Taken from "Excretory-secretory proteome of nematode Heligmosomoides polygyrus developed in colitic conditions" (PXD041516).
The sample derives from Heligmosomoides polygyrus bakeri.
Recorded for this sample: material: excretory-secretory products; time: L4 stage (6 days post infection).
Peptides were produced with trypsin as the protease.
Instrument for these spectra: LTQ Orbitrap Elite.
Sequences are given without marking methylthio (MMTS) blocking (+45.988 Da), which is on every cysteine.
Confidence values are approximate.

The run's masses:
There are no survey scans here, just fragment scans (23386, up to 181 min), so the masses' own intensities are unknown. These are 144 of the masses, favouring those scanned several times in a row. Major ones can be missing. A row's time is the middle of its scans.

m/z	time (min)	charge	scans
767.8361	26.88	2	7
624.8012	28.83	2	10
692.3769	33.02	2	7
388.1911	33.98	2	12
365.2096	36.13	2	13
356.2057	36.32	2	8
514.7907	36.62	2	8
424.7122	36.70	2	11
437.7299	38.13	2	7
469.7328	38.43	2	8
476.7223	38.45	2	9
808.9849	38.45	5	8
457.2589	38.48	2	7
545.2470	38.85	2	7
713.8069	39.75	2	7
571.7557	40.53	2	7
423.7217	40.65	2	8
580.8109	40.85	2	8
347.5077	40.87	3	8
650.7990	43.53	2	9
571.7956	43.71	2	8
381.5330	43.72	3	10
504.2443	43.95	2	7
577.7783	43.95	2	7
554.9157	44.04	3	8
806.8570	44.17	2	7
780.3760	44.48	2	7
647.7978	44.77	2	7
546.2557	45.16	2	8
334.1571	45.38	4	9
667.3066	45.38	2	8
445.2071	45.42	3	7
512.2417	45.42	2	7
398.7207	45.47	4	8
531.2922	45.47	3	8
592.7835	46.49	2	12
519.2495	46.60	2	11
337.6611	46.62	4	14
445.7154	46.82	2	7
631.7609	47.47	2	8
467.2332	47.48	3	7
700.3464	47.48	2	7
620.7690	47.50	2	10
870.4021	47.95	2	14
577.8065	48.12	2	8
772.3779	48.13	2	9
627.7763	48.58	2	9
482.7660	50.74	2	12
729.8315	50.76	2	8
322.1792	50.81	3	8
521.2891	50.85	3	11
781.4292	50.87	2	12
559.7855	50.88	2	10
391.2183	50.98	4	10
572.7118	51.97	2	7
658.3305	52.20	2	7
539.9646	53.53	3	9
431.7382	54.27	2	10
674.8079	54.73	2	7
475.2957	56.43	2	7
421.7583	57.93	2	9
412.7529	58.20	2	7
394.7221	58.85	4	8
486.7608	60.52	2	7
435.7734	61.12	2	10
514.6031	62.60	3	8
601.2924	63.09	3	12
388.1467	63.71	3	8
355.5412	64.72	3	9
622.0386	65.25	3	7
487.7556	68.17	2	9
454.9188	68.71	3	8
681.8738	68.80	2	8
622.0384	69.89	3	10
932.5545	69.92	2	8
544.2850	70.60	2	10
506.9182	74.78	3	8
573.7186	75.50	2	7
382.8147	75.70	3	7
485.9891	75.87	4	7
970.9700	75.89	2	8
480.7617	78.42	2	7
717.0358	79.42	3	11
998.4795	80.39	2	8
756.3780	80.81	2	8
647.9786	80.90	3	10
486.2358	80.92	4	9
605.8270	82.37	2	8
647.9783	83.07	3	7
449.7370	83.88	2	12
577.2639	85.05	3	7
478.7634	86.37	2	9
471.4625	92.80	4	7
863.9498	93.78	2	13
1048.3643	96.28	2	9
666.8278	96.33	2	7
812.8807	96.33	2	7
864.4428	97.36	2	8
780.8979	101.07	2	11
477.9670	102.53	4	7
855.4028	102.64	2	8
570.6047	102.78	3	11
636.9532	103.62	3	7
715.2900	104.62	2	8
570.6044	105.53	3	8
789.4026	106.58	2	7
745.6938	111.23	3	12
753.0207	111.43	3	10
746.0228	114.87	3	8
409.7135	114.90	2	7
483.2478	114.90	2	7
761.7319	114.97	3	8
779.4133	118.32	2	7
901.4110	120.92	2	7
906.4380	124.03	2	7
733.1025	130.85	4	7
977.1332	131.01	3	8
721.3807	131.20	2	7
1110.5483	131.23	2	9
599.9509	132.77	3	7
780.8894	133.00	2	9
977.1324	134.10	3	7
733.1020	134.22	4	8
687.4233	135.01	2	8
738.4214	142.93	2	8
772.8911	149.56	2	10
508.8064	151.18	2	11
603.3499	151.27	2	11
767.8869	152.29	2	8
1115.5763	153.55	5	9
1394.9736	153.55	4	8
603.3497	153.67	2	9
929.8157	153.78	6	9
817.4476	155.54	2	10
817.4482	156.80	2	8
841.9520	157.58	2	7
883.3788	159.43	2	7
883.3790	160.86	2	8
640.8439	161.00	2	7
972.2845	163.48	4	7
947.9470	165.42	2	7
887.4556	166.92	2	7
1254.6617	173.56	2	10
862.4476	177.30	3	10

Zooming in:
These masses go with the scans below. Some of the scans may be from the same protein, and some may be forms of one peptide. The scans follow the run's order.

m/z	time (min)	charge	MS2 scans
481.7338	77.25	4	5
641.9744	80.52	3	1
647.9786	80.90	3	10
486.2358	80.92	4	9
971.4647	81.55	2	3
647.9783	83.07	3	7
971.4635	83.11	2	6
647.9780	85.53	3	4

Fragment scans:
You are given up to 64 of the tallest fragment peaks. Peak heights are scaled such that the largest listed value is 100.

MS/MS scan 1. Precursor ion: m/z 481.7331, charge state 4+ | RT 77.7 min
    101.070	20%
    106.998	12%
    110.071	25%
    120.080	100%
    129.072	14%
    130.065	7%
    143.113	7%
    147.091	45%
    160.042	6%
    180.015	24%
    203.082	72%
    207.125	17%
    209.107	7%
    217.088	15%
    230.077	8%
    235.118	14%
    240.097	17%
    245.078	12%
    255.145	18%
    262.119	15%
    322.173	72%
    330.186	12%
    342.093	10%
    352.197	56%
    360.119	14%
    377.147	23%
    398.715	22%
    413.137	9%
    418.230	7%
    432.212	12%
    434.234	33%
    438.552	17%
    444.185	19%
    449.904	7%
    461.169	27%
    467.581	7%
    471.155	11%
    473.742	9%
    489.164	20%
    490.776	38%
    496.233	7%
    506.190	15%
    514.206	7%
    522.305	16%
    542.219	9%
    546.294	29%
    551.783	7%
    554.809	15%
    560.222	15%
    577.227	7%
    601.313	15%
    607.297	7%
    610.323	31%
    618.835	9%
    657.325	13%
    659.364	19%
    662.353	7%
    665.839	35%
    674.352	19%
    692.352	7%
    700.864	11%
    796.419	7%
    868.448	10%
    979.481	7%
Proposed sequence: FNDEAQQQ[-17.0265]LAHHGLPHV
Est. probability: 35%
Next best: FNDEAQ[-17.0265]QQLAHHGLPHV [30%]; FNDEAQQ[-17.0265]QLAHHGLPHV [25%]
The doubt is over which residue is modified.
Assignments, assuming the first: immonium Q 101.070, immonium H 110.071, immonium F 120.080, int. PH-CO 207.125, int. ND 230.077, int. PH 235.118, int. QQ[-17.0265] 240.097, int. DE 245.078, y2 255.145, b2 262.119, y6^2 330.186, y3 352.197, b3-NH3 360.119, b3 377.147, y7^2 398.715, y8^2 434.234, y12^3 449.904, b4-NH3 489.164, y9^2 490.776, b4 506.190, y5 522.305, y10^2 546.294, b5 577.227, y11^2 610.323, y6 659.364, y12-NH3^2 665.839, y12^2 674.352, y7 796.419

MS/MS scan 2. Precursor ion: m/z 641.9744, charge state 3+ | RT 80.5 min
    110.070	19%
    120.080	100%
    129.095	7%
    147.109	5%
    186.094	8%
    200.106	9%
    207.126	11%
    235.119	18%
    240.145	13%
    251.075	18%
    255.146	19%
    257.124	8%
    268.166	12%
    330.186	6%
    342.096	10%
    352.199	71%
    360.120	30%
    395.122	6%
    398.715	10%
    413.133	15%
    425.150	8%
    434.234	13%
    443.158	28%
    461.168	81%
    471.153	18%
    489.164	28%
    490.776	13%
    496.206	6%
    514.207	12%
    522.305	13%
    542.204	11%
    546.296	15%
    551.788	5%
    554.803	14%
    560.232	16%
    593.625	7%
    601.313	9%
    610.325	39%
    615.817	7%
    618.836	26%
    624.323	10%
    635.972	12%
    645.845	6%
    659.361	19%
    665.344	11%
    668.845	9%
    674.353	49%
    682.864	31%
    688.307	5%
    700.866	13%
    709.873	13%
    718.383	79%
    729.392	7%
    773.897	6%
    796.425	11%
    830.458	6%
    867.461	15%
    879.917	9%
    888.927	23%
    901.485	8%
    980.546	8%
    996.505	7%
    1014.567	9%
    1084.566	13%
Proposed sequence: FN[-17.0265]DEAQQQLAHHGLPHV
Est. probability: 70%
Next best: something unlisted [30%]
Assignments: immonium H 110.070, immonium F 120.080, int. PH-CO 207.126, int. PH 235.119, y2 255.146, int. QQ 257.124, int. GLP 268.166, y6^2 330.186, int. N[-17.0265]DE 342.096, y3 352.199, b3 360.120, y7^2 398.715, int. N[-17.0265]DEA 413.133, y8^2 434.234, a4 461.168, b4-H2O 471.153, b4 489.164, y9^2 490.776, y5 522.305, y10-NH3^2 546.296, y10^2 554.803, y11-NH3^2 610.325, y11^2 618.836, prec-H2O^3 635.972, y6 659.361, y12-NH3^2 674.353, y12^2 682.864, y13-NH3^2 709.873, y13^2 718.383, y14-H2O^2 773.897, y7 796.425, y8 867.461, y16-H2O^2 879.917, y16^2 888.927, y9 980.546

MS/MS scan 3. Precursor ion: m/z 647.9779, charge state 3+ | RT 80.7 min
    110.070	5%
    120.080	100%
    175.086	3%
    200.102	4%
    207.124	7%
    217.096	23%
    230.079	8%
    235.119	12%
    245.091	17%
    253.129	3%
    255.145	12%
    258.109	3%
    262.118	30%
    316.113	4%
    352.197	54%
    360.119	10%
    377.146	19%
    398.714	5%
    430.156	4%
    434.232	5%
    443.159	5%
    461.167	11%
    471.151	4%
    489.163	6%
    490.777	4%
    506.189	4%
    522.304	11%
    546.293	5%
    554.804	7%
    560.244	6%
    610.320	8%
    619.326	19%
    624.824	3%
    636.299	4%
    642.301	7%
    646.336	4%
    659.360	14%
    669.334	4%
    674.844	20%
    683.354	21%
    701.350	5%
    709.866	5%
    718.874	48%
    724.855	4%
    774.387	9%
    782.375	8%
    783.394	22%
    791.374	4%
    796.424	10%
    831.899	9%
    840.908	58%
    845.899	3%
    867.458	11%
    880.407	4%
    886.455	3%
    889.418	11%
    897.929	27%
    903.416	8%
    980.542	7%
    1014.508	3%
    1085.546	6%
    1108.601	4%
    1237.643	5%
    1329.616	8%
Proposed sequence: FNDEAQQ[+0.9840]QLAHHGLPHV
Est. probability: 98%
Assignments: immonium H 110.070, immonium F 120.080, int. AQ 200.102, int. PH-CO 207.124, int. ND 230.079, int. PH 235.119, b2-NH3 245.091, y2 255.145, int. QQ[+0.9840] 258.109, b2 262.118, int. DEA 316.113, y3 352.197, b3-NH3 360.119, b3 377.146, y7^2 398.714, int. NDEA 430.156, y8^2 434.232, b4-NH3 489.163, y9^2 490.777, b4 506.189, y5 522.304, y10-NH3^2 546.293, y10^2 554.804, y11^2 619.326, prec-NH3^3 642.301, y6 659.360, y12-NH3^2 674.844, y12^2 683.354, y13^2 718.874, y14-H2O^2 774.387, y14^2 783.394, y7 796.424, y15-H2O^2 831.899, y15^2 840.908, y8 867.458, y16-NH3^2 889.418, y16^2 897.929, y9 980.542, y10 1108.601, y11 1237.643

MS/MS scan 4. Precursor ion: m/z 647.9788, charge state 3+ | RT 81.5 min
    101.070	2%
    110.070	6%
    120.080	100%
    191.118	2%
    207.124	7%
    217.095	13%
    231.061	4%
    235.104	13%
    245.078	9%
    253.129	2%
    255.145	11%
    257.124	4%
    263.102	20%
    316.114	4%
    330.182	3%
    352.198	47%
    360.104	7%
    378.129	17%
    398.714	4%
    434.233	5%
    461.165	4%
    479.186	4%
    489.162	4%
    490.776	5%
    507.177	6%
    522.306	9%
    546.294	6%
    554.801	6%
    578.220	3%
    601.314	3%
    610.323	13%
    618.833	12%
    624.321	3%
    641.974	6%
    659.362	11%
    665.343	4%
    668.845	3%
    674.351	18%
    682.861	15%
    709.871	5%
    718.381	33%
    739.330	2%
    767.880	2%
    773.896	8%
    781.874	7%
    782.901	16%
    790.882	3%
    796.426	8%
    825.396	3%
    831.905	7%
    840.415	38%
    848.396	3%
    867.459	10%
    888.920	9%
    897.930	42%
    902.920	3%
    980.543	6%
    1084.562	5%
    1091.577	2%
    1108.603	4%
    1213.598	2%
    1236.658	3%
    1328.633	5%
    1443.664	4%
Same precursor as scan 3. A modification may sit on another residue here, which would move the fragments between the two sites. The peaks in common include scan 3's y7^2, y8, y8^2, y9, y9^2, y10, y10^2 and y16^2.
Proposed sequence: FN[+0.9840]DEAQQQLAHHGLPHV
Est. probability: 99%
Assignments: immonium Q 101.070, immonium H 110.070, immonium F 120.080, int. N[+0.9840]D 231.061, int. DE 245.078, y2 255.145, int. QQ 257.124, b2 263.102, int. DEA 316.114, y6^2 330.182, y3 352.198, int. N[+0.9840]DE 360.104, b3 378.129, y7^2 398.714, y8^2 434.233, b4-H2O 489.162, y9^2 490.776, b4 507.177, y5 522.306, y10-NH3^2 546.294, y10^2 554.801, y11-NH3^2 610.323, y11^2 618.833, prec-H2O^3 641.974, y6 659.362, y12-NH3^2 674.351, y12^2 682.861, y13-NH3^2 709.871, y13^2 718.381, b13^2 739.330, y14-H2O^2 773.896, y14^2 782.901, y7 796.426, y15-NH3^2 831.905, y15^2 840.415, y8 867.459, y16-H2O^2 888.920, y16^2 897.930, y9 980.543, y10-NH3 1091.577, y10 1108.603, y11 1236.658

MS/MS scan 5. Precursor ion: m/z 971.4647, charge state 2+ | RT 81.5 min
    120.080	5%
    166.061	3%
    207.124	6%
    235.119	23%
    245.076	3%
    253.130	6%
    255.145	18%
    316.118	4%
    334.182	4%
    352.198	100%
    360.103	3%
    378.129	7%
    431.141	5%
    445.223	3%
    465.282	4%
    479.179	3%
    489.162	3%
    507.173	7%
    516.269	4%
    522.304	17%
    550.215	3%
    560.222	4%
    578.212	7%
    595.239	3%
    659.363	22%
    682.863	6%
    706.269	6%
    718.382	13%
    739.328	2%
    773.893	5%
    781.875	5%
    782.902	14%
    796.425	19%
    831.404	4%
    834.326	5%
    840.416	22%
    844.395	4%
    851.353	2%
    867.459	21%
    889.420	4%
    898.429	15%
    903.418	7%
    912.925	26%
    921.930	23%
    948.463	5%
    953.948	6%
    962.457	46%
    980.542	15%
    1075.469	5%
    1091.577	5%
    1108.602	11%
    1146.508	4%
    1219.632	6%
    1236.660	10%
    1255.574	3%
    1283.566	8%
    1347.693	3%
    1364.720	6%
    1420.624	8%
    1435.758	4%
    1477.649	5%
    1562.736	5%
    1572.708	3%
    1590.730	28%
The same neutral mass as scan 4, at another charge and at about the same time. The peaks in common include scan 4's y8, y9, y10, y11, y12^2, y13^2, y14^2 and y15^2.
Proposed sequence: FN[+0.9840]DEAQQQLAHHGLPHV
Est. probability: 98%
Assignments: immonium F 120.080, int. PH-CO 207.124, int. PH 235.119, int. DE 245.076, y2 255.145, y3 352.198, int. N[+0.9840]DE 360.103, b3 378.129, int. N[+0.9840]DEA 431.141, y4 465.282, a4 479.179, b4-H2O 489.162, b4 507.173, y5 522.304, a5 550.215, b5 578.212, y6 659.363, y12^2 682.863, b6 706.269, y13^2 718.382, b13^2 739.328, y14-H2O^2 773.893, y14^2 782.902, y7 796.425, y15-H2O^2 831.404, b7 834.326, y15^2 840.416, b15^2 844.395, y8 867.459, y16-NH3^2 889.420, b16^2 912.925, prec-H2O^2 962.457, y9 980.542, b9 1075.469, y10-NH3 1091.577, y10 1108.602, b10 1146.508, y11-NH3 1219.632, y11 1236.660, a11 1255.574, b11 1283.566, y12-NH3 1347.693, y12 1364.720, b12 1420.624, y13 1435.758, b13 1477.649, a14 1562.736, b14-H2O 1572.708, b14 1590.730

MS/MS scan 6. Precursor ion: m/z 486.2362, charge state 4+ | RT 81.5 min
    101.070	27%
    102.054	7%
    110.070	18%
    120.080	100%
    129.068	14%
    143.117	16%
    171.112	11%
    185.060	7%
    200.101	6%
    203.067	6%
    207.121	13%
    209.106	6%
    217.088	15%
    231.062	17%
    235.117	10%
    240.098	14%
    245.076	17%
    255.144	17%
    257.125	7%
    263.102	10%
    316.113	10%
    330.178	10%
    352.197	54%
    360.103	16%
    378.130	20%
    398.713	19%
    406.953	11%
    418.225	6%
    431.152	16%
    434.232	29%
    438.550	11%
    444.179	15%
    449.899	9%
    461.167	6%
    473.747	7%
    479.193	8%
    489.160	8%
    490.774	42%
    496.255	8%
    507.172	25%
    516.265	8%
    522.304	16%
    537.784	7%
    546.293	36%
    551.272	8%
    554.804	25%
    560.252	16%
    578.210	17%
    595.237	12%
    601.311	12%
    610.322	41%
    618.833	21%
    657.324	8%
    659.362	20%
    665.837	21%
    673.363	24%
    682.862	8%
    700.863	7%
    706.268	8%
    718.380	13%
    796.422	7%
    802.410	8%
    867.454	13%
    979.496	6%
Same neutral mass as scan 5, at another charge and at about the same time. The peaks in common include that scan's y2, y3, y5, y6, y7, y8, y12^2 and y13^2.
Proposed sequence: FN[+0.9840]DEAQQQLAHHGLPHV
Est. probability: 98%
Assignments: immonium Q 101.070, immonium E 102.054, immonium H 110.070, immonium F 120.080, int. GL-CO 143.117, int. GL 171.112, int. AQ 200.101, int. N[+0.9840]D-CO 203.067, int. N[+0.9840]D 231.062, int. PH 235.117, int. DE 245.076, y2 255.144, int. QQ 257.125, b2 263.102, int. DEA 316.113, y3 352.197, int. N[+0.9840]DE 360.103, b3 378.130, y7^2 398.713, y8^2 434.232, b4-H2O 489.160, y9^2 490.774, b4 507.172, y5 522.304, y10-NH3^2 546.293, y10^2 554.804, b5 578.210, y11-NH3^2 610.322, y11^2 618.833, y6 659.362, y12^2 682.862, b6 706.268, y13^2 718.380, y7 796.422, y8 867.454

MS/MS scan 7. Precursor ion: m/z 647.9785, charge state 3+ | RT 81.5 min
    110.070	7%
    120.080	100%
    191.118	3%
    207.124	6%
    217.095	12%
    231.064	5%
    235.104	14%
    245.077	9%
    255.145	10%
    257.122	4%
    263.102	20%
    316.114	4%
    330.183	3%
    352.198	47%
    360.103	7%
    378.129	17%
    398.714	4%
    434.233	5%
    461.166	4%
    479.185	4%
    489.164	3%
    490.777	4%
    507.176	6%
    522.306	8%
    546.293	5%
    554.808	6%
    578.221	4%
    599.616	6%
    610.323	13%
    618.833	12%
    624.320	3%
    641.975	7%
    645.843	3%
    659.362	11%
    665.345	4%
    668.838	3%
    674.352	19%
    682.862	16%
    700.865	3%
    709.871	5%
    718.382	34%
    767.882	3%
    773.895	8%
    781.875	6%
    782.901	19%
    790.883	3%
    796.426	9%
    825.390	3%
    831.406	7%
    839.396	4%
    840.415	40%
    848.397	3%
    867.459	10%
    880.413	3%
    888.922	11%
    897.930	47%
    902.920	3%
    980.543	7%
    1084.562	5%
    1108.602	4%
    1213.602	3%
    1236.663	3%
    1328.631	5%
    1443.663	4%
Same precursor as scan 4 and at about the same time. Shared peaks include scan 4's y10^2, y11, y11^2, y12^2, y13^2, y14^2, y15^2 and y16^2.
Proposed sequence: FN[+0.9840]DEAQQQLAHHGLPHV
Est. probability: 99%
Assignments: immonium H 110.070, immonium F 120.080, int. DE 245.077, y2 255.145, int. QQ 257.122, b2 263.102, int. DEA 316.114, y6^2 330.183, y3 352.198, int. N[+0.9840]DE 360.103, b3 378.129, y7^2 398.714, y8^2 434.233, b4-H2O 489.164, y9^2 490.777, b4 507.176, y5 522.306, y10-NH3^2 546.293, y10^2 554.808, y11-NH3^2 610.323, y11^2 618.833, prec-H2O^3 641.975, y6 659.362, y12-NH3^2 674.352, y12^2 682.862, y13-NH3^2 709.871, y13^2 718.382, y14-H2O^2 773.895, y14^2 782.901, y7 796.426, y15-H2O^2 831.406, y15^2 840.415, y8 867.459, y16-H2O^2 888.922, y16^2 897.930, y9 980.543, y10 1108.602, y11 1236.663

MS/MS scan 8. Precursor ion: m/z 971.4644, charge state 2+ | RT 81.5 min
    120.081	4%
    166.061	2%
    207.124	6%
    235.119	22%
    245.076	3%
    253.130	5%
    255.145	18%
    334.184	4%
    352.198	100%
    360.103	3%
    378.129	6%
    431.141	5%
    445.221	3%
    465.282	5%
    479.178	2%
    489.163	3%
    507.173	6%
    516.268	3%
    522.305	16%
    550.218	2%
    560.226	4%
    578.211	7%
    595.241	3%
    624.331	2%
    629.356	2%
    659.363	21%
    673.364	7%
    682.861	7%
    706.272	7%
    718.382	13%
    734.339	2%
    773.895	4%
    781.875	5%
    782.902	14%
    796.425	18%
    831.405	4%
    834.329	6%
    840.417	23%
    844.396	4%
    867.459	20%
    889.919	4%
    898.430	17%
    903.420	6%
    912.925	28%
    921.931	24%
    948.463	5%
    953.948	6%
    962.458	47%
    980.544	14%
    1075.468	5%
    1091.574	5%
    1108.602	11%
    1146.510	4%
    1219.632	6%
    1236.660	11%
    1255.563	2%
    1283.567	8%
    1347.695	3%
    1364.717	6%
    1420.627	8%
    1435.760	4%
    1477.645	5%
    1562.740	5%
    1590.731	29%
The same neutral mass as scan 4, at another charge and at about the same time. The peaks in common include scan 4's y8, y9, y10, y11, y12^2, y13^2, y14^2 and y15^2.
Proposed sequence: FN[+0.9840]DEAQQQLAHHGLPHV
Est. probability: 98%
Assignments: immonium F 120.081, int. PH-CO 207.124, int. PH 235.119, int. DE 245.076, y2 255.145, y3 352.198, int. N[+0.9840]DE 360.103, b3 378.129, int. N[+0.9840]DEA 431.141, y4 465.282, a4 479.178, b4-H2O 489.163, b4 507.173, y5 522.305, a5 550.218, b5 578.211, y6 659.363, y12^2 682.861, b6 706.272, y13^2 718.382, y14-H2O^2 773.895, y14^2 782.902, y7 796.425, y15-H2O^2 831.405, b7 834.329, y15^2 840.417, b15^2 844.396, y8 867.459, b16^2 912.925, prec-H2O^2 962.458, y9 980.544, b9 1075.468, y10-NH3 1091.574, y10 1108.602, b10 1146.510, y11-NH3 1219.632, y11 1236.660, a11 1255.563, b11 1283.567, y12-NH3 1347.695, y12 1364.717, b12 1420.627, y13 1435.760, b13 1477.645, a14 1562.740, b14 1590.731

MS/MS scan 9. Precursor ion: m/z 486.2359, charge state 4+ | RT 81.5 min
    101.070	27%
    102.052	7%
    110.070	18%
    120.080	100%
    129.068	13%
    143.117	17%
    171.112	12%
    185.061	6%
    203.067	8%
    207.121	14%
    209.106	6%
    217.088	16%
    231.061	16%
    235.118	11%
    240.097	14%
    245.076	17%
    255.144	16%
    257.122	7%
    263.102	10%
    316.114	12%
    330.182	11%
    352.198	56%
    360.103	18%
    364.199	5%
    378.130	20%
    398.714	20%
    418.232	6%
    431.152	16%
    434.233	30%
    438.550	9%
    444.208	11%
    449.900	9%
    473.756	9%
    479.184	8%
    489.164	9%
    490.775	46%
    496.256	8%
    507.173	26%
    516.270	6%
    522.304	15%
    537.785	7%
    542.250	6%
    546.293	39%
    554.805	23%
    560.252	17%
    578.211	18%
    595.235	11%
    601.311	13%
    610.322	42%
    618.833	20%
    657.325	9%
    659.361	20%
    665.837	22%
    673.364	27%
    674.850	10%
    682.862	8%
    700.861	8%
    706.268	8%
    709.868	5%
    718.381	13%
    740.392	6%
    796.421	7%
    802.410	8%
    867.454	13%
The same neutral mass as scan 4, at another charge and at about the same time. Recurring here: scan 4's y7^2, y8, y8^2, y9^2, y10^2, y11^2, y12^2 and y13^2.
Proposed sequence: FN[+0.9840]DEAQQQLAHHGLPHV
Est. probability: 98%
Assignments: immonium Q 101.070, immonium H 110.070, immonium F 120.080, int. GL-CO 143.117, int. GL 171.112, int. N[+0.9840]D-CO 203.067, int. N[+0.9840]D 231.061, int. PH 235.118, int. DE 245.076, y2 255.144, b2 263.102, int. DEA 316.114, y6^2 330.182, y3 352.198, int. N[+0.9840]DE 360.103, b3 378.130, y7^2 398.714, y8^2 434.233, b4-H2O 489.164, y9^2 490.775, b4 507.173, y5 522.304, y10-NH3^2 546.293, y10^2 554.805, b5 578.211, y11-NH3^2 610.322, y11^2 618.833, y6 659.361, y12^2 682.862, b6 706.268, y13-NH3^2 709.868, y13^2 718.381, y7 796.421, y8 867.454

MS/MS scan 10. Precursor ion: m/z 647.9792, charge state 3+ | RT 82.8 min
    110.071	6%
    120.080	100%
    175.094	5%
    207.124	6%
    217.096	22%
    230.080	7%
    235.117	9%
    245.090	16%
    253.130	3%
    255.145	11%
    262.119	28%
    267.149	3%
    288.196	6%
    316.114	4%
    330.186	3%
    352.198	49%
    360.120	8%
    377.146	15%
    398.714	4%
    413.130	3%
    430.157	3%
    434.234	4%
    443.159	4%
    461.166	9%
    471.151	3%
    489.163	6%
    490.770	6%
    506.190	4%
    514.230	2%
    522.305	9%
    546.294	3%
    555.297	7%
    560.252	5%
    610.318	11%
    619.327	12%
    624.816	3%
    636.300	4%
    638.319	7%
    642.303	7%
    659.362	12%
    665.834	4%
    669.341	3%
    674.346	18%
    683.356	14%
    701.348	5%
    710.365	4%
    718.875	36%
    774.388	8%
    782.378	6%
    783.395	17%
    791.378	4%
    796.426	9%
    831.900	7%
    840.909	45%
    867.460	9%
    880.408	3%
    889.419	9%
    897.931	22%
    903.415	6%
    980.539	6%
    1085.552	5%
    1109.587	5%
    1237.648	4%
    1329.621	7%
Same neutral mass as scan 6, at another charge. A modification may sit on another residue here, which would move the fragments between the two sites. Recurring here: that scan's y2, y3, y5, y6, y7, y7^2, y8 and y8^2.
Proposed sequence: FNDEAQQQ[+0.9840]LAHHGLPHV
Est. probability: 98%
Assignments: immonium H 110.071, immonium F 120.080, int. PH-CO 207.124, int. PH 235.117, b2-NH3 245.090, y2 255.145, b2 262.119, int. DEA 316.114, y6^2 330.186, y3 352.198, b3-NH3 360.120, b3 377.146, y7^2 398.714, int. NDEA 430.157, y8^2 434.234, b4-NH3 489.163, b4 506.190, y5 522.305, y10^2 555.297, y11^2 619.327, prec-NH3^3 642.303, y6 659.362, y12^2 683.356, y13-NH3^2 710.365, y13^2 718.875, y14-H2O^2 774.388, y14^2 783.395, y7 796.426, y15-H2O^2 831.900, y15^2 840.909, y8 867.460, y16-NH3^2 889.419, y16^2 897.931, y9 980.539, y10 1109.587, y11 1237.648

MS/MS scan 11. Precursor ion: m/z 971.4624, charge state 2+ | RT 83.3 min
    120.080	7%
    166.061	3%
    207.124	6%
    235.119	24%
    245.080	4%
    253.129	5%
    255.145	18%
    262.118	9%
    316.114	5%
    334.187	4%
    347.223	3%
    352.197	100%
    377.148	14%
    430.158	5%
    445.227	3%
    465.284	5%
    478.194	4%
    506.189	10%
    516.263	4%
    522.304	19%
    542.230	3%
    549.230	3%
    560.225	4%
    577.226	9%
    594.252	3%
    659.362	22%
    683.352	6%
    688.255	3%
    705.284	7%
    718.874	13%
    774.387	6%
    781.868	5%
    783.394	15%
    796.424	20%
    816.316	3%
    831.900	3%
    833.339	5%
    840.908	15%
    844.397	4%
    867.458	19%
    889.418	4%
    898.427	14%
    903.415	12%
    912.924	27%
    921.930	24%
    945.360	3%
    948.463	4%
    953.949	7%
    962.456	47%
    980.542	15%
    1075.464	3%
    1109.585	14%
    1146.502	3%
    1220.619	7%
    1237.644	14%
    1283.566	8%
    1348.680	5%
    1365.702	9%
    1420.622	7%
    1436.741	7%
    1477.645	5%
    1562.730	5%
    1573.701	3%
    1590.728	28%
The same neutral mass as scan 3, in a different charge state, but 3 min later. A modification may sit on another residue here, which would move the fragments between the two sites. The peaks in common include scan 3's y7, y8, y9, y11, y12^2, y13^2, y14^2 and y15^2.
Proposed sequence: FNDEAQQQ[+0.9840]LAHHGLPHV
Est. probability: 99%
Assignments: immonium F 120.080, int. PH-CO 207.124, int. PH 235.119, y2 255.145, b2 262.118, int. DEA 316.114, y3-H2O 334.187, y3 352.197, b3 377.148, int. NDEA 430.158, y4 465.284, a4 478.194, b4 506.189, y5 522.304, a5 549.230, b5 577.226, y6 659.362, y12^2 683.352, b6-NH3 688.255, b6 705.284, y13^2 718.874, y14-H2O^2 774.387, y14^2 783.394, y7 796.424, b7-NH3 816.316, y15-H2O^2 831.900, b7 833.339, y15^2 840.908, b15^2 844.397, y8 867.458, y16-NH3^2 889.418, b16^2 912.924, b8-NH3 945.360, prec-H2O^2 962.456, y9 980.542, b9 1075.464, y10 1109.585, b10 1146.502, y11-NH3 1220.619, y11 1237.644, b11 1283.566, y12-NH3 1348.680, y12 1365.702, b12 1420.622, y13 1436.741, b13 1477.645, a14 1562.730, b14-NH3 1573.701, b14 1590.728

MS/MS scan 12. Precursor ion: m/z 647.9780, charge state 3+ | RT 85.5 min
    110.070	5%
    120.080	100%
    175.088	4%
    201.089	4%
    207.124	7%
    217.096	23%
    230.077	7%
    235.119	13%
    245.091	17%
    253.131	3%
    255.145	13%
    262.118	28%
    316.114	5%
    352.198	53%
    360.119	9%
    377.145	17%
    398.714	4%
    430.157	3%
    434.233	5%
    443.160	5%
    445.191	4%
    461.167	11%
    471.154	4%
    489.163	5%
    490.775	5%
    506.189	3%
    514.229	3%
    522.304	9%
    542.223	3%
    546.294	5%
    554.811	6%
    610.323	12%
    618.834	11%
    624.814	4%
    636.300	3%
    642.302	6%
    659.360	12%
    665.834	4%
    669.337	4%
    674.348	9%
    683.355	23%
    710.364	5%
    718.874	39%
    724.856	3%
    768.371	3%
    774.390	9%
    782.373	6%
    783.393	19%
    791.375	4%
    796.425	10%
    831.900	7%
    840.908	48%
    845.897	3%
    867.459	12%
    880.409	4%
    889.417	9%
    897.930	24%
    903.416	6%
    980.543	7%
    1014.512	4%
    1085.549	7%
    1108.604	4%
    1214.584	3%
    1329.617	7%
The same precursor as scan 3, but 5 min later. A modification may sit on another residue here, which would move the fragments between the two sites. Recurring here: that scan's y9, y9^2, y10, y12^2, y13^2, y14^2, y15^2 and y16^2.
Proposed sequence: FNDEAQ[+0.9840]QQLAHHGLPHV
Est. probability: 90%
Next best: FNDEAQQ[+0.9840]QLAHHGLPHV [10%]
The doubt is over which residue is modified.
Assignments, assuming the first: immonium H 110.070, immonium F 120.080, int. EA 201.089, int. PH-CO 207.124, int. ND 230.077, int. PH 235.119, b2-NH3 245.091, y2 255.145, b2 262.118, int. DEA 316.114, y3 352.198, b3-NH3 360.119, b3 377.145, y7^2 398.714, int. NDEA 430.157, y8^2 434.233, b4-NH3 489.163, y9^2 490.775, b4 506.189, y5 522.304, y10-NH3^2 546.294, y11-NH3^2 610.323, y11^2 618.834, prec-NH3^3 642.302, y6 659.360, y12^2 683.355, y13-NH3^2 710.364, y13^2 718.874, y14-H2O^2 774.390, y14^2 783.393, y7 796.425, y15-H2O^2 831.900, y15^2 840.908, y8 867.459, y16-NH3^2 889.417, y16^2 897.930, y9 980.543, y10 1108.604

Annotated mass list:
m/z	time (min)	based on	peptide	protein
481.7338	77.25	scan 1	FNDEAQQQ[-17.0265]LAHHGLPHV (site uncertain)	GLOBIN domain-containing protein (A0A183FNA3)
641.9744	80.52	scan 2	FN[-17.0265]DEAQQQLAHHGLPHV (uncertain)	GLOBIN domain-containing protein (A0A183FNA3), if the peptide is right
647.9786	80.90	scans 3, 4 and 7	FN[+0.9840]DEAQQQLAHHGLPHV	GLOBIN domain-containing protein (A0A183FNA3)
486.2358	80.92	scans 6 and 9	FN[+0.9840]DEAQQQLAHHGLPHV	GLOBIN domain-containing protein (A0A183FNA3)
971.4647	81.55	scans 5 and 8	FN[+0.9840]DEAQQQLAHHGLPHV	GLOBIN domain-containing protein (A0A183FNA3)
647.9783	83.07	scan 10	FNDEAQQQ[+0.9840]LAHHGLPHV	GLOBIN domain-containing protein (A0A183FNA3)
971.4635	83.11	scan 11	FNDEAQQQ[+0.9840]LAHHGLPHV	GLOBIN domain-containing protein (A0A183FNA3)
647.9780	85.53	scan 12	FNDEAQ[+0.9840]QQLAHHGLPHV (site uncertain)	GLOBIN domain-containing protein (A0A183FNA3)